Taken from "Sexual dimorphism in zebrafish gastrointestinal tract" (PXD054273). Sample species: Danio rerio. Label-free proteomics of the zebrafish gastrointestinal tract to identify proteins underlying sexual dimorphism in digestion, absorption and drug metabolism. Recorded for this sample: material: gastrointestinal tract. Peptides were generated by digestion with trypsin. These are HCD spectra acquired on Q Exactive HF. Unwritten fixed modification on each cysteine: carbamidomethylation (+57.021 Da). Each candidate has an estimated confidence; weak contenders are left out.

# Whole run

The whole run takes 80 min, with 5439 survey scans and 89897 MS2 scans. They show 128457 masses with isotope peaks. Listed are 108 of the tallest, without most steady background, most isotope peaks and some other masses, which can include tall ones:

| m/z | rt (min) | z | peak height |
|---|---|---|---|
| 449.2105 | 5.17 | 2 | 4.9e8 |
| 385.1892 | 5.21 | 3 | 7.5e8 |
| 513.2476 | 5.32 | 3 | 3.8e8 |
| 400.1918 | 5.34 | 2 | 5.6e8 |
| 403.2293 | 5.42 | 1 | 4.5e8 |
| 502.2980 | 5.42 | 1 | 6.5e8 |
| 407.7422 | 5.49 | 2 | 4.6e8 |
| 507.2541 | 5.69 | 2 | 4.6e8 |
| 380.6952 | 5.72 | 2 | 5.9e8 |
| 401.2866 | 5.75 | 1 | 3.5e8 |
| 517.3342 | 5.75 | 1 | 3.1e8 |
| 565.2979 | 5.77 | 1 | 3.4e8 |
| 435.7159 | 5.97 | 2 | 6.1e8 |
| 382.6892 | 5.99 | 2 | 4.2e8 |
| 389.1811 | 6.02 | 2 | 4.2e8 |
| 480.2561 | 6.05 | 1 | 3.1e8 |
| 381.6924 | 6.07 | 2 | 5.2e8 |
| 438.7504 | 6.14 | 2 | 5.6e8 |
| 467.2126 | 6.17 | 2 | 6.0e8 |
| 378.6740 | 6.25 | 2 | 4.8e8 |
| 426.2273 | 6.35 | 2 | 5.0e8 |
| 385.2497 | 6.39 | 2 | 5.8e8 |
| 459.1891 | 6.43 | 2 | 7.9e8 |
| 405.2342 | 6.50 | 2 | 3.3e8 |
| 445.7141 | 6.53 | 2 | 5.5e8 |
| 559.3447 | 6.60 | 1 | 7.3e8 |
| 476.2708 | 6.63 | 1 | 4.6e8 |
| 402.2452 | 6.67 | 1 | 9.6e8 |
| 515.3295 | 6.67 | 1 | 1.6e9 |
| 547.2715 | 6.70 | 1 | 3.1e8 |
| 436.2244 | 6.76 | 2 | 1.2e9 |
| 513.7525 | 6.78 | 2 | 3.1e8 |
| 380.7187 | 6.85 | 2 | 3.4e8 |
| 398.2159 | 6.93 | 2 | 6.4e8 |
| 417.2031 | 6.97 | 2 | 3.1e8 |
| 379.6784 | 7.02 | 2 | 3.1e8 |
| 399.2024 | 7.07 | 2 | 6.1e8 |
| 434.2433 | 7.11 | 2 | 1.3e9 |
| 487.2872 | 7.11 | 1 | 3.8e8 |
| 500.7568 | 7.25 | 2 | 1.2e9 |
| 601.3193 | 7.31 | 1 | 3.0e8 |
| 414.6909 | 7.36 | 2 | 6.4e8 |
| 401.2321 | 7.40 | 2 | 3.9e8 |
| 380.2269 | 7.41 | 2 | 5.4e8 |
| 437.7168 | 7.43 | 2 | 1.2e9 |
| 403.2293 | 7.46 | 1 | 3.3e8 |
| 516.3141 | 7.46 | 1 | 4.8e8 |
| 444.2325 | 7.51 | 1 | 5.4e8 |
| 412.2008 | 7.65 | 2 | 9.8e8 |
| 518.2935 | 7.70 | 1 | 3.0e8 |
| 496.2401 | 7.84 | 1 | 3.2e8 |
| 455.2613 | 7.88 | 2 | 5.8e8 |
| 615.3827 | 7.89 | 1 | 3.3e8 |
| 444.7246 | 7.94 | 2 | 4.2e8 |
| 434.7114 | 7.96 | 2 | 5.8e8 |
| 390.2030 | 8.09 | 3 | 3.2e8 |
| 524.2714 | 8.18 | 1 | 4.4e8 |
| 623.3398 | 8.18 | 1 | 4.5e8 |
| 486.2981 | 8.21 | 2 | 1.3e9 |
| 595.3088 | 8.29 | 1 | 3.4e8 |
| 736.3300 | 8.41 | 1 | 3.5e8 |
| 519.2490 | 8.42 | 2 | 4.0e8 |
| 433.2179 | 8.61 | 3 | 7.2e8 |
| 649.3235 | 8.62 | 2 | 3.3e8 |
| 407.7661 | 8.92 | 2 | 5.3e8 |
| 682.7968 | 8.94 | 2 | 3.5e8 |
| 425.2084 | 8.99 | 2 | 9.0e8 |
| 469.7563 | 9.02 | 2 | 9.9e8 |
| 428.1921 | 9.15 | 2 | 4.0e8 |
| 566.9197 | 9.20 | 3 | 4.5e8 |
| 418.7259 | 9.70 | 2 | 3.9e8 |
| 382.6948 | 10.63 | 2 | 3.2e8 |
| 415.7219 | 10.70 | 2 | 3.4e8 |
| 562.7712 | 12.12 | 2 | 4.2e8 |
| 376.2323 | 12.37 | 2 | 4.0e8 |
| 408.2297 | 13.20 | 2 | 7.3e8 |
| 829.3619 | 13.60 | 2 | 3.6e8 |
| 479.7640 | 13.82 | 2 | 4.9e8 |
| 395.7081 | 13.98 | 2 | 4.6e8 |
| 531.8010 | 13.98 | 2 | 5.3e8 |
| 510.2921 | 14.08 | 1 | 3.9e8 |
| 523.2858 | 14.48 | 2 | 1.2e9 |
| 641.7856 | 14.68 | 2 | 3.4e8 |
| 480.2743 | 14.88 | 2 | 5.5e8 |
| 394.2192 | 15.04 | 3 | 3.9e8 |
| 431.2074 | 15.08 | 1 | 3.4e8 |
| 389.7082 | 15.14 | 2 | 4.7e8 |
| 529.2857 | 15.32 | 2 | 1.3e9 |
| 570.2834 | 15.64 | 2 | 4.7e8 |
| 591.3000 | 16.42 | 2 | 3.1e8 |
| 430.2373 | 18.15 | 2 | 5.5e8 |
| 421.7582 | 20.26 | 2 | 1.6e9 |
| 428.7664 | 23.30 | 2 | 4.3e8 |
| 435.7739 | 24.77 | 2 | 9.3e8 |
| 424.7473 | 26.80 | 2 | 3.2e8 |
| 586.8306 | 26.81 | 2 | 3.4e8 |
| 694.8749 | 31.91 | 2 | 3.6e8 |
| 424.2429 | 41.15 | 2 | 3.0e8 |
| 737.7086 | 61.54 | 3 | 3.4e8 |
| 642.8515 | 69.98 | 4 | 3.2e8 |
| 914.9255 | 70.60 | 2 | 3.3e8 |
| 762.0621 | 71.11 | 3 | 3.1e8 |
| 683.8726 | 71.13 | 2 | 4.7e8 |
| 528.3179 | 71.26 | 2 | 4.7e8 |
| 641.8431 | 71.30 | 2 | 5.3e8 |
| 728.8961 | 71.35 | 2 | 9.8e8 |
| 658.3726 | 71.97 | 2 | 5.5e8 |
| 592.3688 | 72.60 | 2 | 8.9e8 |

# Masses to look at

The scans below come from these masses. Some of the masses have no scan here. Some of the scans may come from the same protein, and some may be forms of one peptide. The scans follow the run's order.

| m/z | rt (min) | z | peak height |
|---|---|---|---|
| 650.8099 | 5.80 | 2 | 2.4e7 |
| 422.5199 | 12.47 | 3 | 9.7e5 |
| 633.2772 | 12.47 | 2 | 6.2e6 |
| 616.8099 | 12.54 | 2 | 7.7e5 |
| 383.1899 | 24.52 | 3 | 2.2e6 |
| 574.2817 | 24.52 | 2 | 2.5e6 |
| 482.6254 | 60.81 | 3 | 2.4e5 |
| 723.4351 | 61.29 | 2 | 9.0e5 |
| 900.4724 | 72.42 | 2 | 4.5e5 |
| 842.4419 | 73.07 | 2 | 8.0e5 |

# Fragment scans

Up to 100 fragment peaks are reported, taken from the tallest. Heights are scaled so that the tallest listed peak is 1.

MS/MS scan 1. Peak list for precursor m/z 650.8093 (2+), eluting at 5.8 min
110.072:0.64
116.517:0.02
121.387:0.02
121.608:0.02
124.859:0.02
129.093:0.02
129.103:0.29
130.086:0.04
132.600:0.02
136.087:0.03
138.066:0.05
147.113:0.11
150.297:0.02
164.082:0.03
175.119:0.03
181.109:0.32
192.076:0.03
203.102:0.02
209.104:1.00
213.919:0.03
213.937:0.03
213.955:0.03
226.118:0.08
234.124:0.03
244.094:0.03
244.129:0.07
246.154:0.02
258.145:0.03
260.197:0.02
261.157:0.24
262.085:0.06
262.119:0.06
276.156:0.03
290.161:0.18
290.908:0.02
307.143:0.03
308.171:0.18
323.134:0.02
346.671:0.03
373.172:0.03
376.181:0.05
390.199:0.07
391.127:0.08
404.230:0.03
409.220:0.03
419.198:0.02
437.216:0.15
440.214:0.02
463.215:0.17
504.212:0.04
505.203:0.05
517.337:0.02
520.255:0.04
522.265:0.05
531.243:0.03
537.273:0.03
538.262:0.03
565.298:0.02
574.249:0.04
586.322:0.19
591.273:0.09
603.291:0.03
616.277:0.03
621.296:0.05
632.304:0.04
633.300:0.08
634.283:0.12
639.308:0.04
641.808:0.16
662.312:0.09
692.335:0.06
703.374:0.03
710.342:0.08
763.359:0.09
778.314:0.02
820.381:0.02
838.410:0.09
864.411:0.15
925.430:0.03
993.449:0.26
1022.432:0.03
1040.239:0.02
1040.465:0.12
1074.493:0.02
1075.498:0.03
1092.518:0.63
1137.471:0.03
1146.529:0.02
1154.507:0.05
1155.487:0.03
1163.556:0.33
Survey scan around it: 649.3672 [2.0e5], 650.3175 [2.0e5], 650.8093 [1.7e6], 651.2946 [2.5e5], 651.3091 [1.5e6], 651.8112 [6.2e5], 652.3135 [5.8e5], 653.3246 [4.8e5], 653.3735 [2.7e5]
Assignment: HAVETTAQSDNK (very strong, 99%)
Fragment assignments: 147.113 y1, 261.157 y2, 376.181 y3, 463.215 y4, 591.273 y5, 662.312 y6, 763.359 y7, 864.411 y8, 993.449 y9, 1092.518 y10, 1163.556 y11, 209.104 b2, 308.171 b3, 437.216 b4, 538.262 b5, 639.308 b6, 710.342 b7, 838.410 b8, 925.430 b9, 1040.465 b10, 1154.507 b11, 129.103 y1-H2O, 130.086 y1-NH3, 244.129 y2-NH3, 574.249 y5-NH3, 1075.498 y10-NH3, 1146.529 y11-NH3, 290.161 b3-H2O, 419.198 b4-H2O, 520.255 b5-H2O, 621.296 b6-H2O, 692.335 b7-H2O, 346.671 b7-H2O 2+, 1137.471 b11-NH3, 181.109 a2, 409.220 a4, 641.808 parent-H2O 2+, 203.102 int(TT), 110.072 immonium H

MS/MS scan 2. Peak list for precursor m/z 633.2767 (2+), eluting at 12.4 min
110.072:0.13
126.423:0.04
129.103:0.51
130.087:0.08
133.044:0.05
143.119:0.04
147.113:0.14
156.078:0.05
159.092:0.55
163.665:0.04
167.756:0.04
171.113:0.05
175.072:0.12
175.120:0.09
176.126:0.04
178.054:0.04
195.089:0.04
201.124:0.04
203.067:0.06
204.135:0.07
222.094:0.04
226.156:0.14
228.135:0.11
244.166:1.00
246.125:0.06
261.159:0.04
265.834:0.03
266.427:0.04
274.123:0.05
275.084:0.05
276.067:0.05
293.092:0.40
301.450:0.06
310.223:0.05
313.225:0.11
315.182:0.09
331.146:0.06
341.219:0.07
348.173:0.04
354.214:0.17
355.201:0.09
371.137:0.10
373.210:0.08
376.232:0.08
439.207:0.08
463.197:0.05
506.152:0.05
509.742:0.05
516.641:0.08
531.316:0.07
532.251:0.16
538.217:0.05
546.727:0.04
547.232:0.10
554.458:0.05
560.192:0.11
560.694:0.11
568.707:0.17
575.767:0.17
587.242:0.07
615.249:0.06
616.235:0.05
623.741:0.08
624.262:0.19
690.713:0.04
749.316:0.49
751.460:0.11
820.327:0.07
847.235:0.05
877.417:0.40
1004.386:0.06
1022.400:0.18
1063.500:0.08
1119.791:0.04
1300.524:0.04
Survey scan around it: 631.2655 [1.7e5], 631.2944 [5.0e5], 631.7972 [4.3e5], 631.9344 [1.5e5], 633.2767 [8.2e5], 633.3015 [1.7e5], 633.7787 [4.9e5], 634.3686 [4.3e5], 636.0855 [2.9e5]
Assignment: DSWKDCTEPK (very strong, 99%)
Fragment assignments: 147.113 y1, 244.166 y2, 373.210 y3, 749.316 y6, 877.417 y7, 439.207 y7 2+, 1063.500 y8, 532.251 y8 2+, 575.767 y9 2+, 203.067 b2, 1022.400 b8, 129.103 y1-H2O, 130.087 y1-NH3, 226.156 y2-H2O, 355.201 y3-H2O, 371.137 b3-H2O, 615.249 b5-NH3, 1004.386 b8-H2O, 175.072 a2, 276.067 int(DC), 315.182 int(WK), 133.044 immonium C(cam), 159.092 immonium W

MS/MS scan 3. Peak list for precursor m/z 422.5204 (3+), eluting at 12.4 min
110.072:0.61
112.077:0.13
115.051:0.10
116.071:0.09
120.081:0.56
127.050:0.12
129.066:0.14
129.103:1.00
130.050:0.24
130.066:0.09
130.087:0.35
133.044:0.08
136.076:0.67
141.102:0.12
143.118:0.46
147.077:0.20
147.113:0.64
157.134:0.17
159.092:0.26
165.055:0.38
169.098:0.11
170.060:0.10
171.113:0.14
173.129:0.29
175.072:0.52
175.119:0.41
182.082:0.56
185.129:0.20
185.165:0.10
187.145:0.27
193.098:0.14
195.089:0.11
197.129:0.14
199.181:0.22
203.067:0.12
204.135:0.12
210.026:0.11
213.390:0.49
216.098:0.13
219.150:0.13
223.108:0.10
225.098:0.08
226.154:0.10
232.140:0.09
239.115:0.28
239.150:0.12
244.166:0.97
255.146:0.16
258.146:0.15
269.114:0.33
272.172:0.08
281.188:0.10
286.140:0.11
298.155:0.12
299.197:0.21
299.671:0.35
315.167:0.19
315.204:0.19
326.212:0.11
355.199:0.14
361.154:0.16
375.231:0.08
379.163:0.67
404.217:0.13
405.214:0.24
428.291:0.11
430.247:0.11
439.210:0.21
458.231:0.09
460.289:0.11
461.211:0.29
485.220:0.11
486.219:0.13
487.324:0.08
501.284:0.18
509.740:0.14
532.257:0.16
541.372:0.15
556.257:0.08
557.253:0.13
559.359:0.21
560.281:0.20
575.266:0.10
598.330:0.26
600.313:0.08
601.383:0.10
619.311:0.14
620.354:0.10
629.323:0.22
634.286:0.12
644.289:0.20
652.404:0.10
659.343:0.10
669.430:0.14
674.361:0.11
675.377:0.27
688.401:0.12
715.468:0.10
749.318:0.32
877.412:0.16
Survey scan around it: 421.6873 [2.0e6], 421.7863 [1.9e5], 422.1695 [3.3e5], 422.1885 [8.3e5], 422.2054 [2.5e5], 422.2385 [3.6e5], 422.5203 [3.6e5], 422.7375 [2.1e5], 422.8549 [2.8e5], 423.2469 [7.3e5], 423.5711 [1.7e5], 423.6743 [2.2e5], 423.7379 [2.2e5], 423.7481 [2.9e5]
The same neutral mass as scan 2, at another charge and at about the same time. Shared peaks include that scan's b2, y1, y2, y6, y7 and y7 2+.
Assignment: DSWKDCTEPK (very strong, 99%)
Fragment assignments: 147.113 y1, 244.166 y2, 634.286 y5, 749.318 y6, 877.412 y7, 439.210 y7 2+, 203.067 b2, 129.103 y1-H2O, 130.087 y1-NH3, 226.154 y2-H2O, 355.199 y3-H2O, 175.072 a2, 361.154 a3, 133.044 immonium C(cam), 159.092 immonium W

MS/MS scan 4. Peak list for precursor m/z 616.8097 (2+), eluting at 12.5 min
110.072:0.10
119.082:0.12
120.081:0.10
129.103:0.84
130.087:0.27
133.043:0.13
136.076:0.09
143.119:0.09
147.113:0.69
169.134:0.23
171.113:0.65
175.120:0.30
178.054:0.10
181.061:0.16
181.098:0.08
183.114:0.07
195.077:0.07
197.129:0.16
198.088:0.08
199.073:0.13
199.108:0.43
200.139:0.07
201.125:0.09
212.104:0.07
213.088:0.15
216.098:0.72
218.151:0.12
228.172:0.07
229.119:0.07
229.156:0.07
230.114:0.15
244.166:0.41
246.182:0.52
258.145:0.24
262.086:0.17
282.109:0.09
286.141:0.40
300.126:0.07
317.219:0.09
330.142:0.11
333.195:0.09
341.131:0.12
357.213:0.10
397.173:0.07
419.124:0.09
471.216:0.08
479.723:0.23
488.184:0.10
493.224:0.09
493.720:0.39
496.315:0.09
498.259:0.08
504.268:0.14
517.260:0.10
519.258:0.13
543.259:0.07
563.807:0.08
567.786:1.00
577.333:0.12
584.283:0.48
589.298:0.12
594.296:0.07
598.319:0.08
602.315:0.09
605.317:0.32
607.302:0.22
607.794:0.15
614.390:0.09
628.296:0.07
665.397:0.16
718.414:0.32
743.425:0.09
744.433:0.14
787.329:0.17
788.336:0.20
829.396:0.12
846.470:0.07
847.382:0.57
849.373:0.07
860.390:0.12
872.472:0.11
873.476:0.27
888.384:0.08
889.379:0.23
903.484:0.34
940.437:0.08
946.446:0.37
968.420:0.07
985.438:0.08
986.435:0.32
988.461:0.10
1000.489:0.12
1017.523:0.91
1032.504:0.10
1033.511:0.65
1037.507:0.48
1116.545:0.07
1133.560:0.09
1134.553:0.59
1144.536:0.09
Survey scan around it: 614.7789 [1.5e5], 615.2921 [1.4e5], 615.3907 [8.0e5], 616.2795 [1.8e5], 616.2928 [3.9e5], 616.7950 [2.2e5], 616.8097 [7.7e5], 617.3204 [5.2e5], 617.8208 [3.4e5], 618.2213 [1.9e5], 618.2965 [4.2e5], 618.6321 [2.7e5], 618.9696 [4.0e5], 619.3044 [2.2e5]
Assignment: SQNGQLTEEVK (very strong, 99%)
Fragment assignments: 147.113 y1, 246.182 y2, 504.268 y4, 605.317 y5, 903.484 y8, 1017.523 y9, 216.098 b2, 330.142 b3, 129.103 y1-H2O, 130.087 y1-NH3, 228.172 y2-H2O, 229.156 y2-NH3, 357.213 y3-H2O, 1000.489 y9-NH3, 198.088 b2-H2O, 199.073 b2-NH3

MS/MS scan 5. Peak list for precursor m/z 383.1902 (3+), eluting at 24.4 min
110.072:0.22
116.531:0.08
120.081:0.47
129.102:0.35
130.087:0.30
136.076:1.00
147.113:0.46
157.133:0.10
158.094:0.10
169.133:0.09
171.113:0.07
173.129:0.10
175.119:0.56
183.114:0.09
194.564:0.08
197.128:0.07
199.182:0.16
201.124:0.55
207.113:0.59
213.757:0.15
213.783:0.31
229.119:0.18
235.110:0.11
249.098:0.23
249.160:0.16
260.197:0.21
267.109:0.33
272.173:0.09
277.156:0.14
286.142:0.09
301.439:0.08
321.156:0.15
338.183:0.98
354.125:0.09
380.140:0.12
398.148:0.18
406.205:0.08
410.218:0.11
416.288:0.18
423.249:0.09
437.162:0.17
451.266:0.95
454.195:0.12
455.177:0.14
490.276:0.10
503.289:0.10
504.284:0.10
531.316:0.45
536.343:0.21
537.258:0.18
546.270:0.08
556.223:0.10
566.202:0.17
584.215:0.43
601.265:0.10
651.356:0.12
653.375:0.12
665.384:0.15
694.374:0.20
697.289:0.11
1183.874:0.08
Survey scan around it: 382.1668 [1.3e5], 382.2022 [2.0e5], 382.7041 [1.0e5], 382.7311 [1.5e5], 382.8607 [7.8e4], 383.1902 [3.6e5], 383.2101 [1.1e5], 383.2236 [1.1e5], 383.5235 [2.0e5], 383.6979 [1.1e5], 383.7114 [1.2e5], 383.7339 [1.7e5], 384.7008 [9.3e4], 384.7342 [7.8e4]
Assignment: EHMGEILYR (very strong, 99%)
Fragment assignments: 175.119 y1, 338.183 y2, 451.266 y3, 267.109 b2, 398.148 b3, 455.177 b4, 584.215 b5, 158.094 y1-NH3, 321.156 y2-NH3, 249.098 b2-H2O, 380.140 b3-H2O, 437.162 b4-H2O, 566.202 b5-H2O, 556.223 a5, 249.160 int(LY-CO), 277.156 int(LY), 110.072 immonium H, 136.076 immonium Y

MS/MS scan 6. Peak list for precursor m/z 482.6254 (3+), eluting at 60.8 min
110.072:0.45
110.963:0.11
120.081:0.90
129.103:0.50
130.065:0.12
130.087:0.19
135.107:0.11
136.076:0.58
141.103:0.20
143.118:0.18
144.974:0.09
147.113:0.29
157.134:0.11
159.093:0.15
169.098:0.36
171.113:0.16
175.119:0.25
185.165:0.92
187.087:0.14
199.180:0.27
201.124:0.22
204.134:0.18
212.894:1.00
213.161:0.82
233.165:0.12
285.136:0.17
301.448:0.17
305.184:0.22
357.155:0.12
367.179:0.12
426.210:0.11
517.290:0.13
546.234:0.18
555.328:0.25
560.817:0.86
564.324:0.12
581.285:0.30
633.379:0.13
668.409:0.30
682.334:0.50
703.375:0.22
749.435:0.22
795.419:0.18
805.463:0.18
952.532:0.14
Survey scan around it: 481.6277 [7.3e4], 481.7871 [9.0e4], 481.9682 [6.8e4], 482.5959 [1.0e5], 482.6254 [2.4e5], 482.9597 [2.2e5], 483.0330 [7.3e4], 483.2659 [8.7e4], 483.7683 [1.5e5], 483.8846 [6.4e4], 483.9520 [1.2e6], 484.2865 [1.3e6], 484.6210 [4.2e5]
Assignment: VLIPAFHIHLTGK (very strong, 99%)
Fragment assignments: 147.113 y1, 204.134 y2, 305.184 y3, 555.328 y5, 668.409 y6, 805.463 y7, 952.532 y8, 560.817 y10 2+, 213.161 b2, 129.103 y1-H2O, 130.087 y1-NH3, 201.124 y4-NH3 2+, 185.165 a2, 141.103 int(PA-CO), 169.098 int(PA), 285.136 int(FH), 110.072 immonium H, 120.081 immonium F

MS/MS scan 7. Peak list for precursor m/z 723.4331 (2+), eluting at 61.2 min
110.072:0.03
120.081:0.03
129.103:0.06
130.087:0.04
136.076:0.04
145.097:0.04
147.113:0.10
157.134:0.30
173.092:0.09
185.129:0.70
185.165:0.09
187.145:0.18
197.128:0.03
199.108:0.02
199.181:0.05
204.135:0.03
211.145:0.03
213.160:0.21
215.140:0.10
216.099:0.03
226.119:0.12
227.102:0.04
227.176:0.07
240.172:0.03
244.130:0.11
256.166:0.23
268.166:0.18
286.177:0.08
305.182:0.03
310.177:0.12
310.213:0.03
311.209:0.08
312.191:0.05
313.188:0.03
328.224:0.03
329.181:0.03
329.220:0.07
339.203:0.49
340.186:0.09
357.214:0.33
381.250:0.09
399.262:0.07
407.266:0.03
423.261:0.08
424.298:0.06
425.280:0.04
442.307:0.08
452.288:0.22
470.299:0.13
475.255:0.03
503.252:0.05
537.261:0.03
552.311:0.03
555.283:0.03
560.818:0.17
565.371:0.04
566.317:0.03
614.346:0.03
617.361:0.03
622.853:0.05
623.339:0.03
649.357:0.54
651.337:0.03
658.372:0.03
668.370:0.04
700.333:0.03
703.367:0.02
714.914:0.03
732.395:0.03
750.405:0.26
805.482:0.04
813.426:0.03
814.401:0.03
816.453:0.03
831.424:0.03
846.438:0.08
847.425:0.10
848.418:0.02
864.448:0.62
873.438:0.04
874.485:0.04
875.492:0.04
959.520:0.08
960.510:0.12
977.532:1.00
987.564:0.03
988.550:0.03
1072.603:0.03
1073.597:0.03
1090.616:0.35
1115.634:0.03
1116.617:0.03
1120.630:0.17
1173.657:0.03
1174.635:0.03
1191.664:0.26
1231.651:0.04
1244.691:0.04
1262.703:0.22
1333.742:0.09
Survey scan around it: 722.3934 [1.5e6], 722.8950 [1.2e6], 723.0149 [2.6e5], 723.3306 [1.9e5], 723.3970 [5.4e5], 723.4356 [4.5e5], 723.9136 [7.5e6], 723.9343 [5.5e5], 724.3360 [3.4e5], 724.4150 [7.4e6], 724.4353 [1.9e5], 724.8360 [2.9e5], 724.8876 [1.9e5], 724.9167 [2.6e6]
Assignment: VLIPAFHIHLTGK (weak, 45%)
Fragment assignments: 147.113 y1, 204.135 y2, 305.182 y3, 1120.630 y10, 560.818 y10 2+, 617.361 y11 2+, 213.160 b2, 129.103 y1-H2O, 130.087 y1-NH3, 185.165 a2, 110.072 immonium H, 120.081 immonium F

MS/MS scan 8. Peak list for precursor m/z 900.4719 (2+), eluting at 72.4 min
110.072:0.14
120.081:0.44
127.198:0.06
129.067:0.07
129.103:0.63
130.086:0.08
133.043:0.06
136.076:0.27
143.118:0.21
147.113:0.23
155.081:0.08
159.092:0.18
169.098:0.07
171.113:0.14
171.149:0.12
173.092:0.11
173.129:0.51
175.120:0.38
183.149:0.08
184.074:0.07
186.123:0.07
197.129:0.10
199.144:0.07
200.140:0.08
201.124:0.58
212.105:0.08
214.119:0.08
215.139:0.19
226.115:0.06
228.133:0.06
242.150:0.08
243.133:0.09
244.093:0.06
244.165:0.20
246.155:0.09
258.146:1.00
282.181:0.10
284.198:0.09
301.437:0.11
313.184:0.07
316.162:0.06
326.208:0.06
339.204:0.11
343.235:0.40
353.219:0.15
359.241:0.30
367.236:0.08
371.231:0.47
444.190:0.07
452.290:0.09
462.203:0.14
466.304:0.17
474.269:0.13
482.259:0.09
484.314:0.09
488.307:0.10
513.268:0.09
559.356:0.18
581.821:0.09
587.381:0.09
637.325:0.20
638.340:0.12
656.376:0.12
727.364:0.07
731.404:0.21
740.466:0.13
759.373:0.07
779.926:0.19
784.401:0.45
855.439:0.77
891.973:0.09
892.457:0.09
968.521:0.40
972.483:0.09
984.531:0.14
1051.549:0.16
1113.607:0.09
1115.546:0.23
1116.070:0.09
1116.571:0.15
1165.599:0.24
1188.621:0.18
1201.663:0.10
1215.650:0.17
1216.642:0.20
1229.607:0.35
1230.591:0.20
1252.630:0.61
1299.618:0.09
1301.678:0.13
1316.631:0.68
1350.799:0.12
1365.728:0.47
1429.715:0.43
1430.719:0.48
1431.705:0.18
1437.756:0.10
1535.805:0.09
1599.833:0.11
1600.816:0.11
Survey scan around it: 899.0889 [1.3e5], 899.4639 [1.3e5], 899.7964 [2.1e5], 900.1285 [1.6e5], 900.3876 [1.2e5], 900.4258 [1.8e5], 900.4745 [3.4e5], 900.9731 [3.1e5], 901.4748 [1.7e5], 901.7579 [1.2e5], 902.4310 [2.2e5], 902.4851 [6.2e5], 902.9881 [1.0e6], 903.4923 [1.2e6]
Assignment: TVGILSNM[+15.9949]IAFYDLAR (very strong, 99%)
Fragment assignments: 175.120 y1, 246.155 y2, 359.241 y3, 474.269 y4, 637.325 y5, 784.401 y6, 855.439 y7, 968.521 y8, 1115.546 y9, 1229.607 y10, 1316.631 y11, 1429.715 y12, 1599.833 y14, 201.124 b2, 258.146 b3, 371.231 b4, 484.314 b5, 1165.599 y10-CH4SO, 1252.630 y11-CH4SO, 1299.618 y11-NH3, 1365.728 y12-CH4SO, 353.219 b4-H2O, 466.304 b5-H2O, 173.129 a2, 343.235 a4, 143.118 int(GI-CO), 171.113 int(GI), 284.198 int(GIL), 462.203 int(LSNM[+15.9949]), 120.081 immonium F, 136.076 immonium Y, 1430.719 y12 13C

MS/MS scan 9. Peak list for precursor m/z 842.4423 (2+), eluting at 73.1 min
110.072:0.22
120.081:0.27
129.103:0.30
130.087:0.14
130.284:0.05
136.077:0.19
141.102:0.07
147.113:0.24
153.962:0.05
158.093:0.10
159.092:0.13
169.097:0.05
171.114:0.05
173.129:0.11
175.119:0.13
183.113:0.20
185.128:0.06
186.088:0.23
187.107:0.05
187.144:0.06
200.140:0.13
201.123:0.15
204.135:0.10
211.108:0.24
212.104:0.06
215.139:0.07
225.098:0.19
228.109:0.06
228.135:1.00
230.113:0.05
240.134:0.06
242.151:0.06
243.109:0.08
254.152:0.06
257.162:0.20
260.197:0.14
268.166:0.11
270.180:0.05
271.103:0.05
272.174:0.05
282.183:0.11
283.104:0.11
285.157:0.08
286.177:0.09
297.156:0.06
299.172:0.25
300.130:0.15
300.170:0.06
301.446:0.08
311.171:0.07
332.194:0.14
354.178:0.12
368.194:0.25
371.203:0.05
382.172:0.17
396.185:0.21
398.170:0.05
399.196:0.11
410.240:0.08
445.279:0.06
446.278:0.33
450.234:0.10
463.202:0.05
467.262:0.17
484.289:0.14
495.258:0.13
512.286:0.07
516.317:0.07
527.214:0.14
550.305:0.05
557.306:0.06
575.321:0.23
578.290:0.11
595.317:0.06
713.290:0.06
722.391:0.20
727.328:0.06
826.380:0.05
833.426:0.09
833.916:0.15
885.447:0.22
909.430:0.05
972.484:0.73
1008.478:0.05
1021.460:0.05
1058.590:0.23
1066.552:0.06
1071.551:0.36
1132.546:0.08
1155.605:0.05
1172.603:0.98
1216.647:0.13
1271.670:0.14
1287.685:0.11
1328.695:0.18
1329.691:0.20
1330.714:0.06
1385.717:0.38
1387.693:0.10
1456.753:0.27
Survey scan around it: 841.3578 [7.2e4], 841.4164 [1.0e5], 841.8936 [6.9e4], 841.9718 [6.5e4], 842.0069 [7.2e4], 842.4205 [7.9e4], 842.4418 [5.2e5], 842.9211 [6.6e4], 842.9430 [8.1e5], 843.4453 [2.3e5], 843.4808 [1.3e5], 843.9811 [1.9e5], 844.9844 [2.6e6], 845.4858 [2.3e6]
Assignment: LNAGGVTVSYFEWLK (very strong, 99%)
Fragment assignments: 147.113 y1, 260.197 y2, 446.278 y3, 575.321 y4, 722.391 y5, 885.447 y6, 972.484 y7, 1071.551 y8, 1172.603 y9, 1271.670 y10, 1328.695 y11, 1385.717 y12, 1456.753 y13, 228.135 b2, 299.172 b3, 512.286 b6, 129.103 y1-H2O, 130.087 y1-NH3, 557.306 y4-H2O, 578.290 y9-NH3 2+, 211.108 b2-NH3, 396.185 b5-NH3, 495.258 b6-NH3, 595.317 b7-H2O, 200.140 a2, 484.289 a6, 158.093 int(NA-CO), 169.097 int(VS-H2O), 173.129 int(VT-CO), 183.113 int(VT-H2O), 186.088 int(NA), 187.107 int(VS), 201.123 int(VT), 243.109 int(NAG), 272.174 int(WL-CO), 285.157 int(AGGV), 300.130 int(NAGG), 300.170 int(WL), 398.170 int(SYF), 463.202 int(FEW), 527.214 int(SYFE), 120.081 immonium F, 136.077 immonium Y, 159.092 immonium W, 1329.691 y11 13C

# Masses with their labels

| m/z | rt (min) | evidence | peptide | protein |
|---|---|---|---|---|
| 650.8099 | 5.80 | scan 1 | HAVETTAQSDNK | atp6v1aa |
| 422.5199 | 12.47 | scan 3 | DSWKDCTEPK | tm4sf21a |
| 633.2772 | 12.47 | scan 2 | DSWKDCTEPK | tm4sf21a |
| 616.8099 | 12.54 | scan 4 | SQNGQLTEEVK | tm4sf21a |
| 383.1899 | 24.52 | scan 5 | EHMGEILYR | atp6v1aa |
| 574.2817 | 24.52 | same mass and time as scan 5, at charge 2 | EHMGEILYR | atp6v1aa |
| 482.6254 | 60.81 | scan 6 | VLIPAFHIHLTGK | tm4sf21a |
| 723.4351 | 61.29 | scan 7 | VLIPAFHIHLTGK (only a guess) | tm4sf21a, if the peptide is right |
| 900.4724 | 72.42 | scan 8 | TVGILSNM[+15.9949]IAFYDLAR | atp6v1aa |
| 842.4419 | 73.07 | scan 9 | LNAGGVTVSYFEWLK | glud1a |

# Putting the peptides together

- Scans 1, 5 and 8: 3 peptides of H(+)-transporting two-sector ATPase (atp6v1aa, Q7SY46). These scans cover residues 537-564 and 572-580 of its 617 residues.
- Scans 2, 3, 4 and 6: 3 peptides of Si:ch211-137i24.10 (tm4sf21a, A2BEN8). These scans cover residues 38-48, 60-72 and 135-144 of its 191 residues. Scan 7 may belong here too.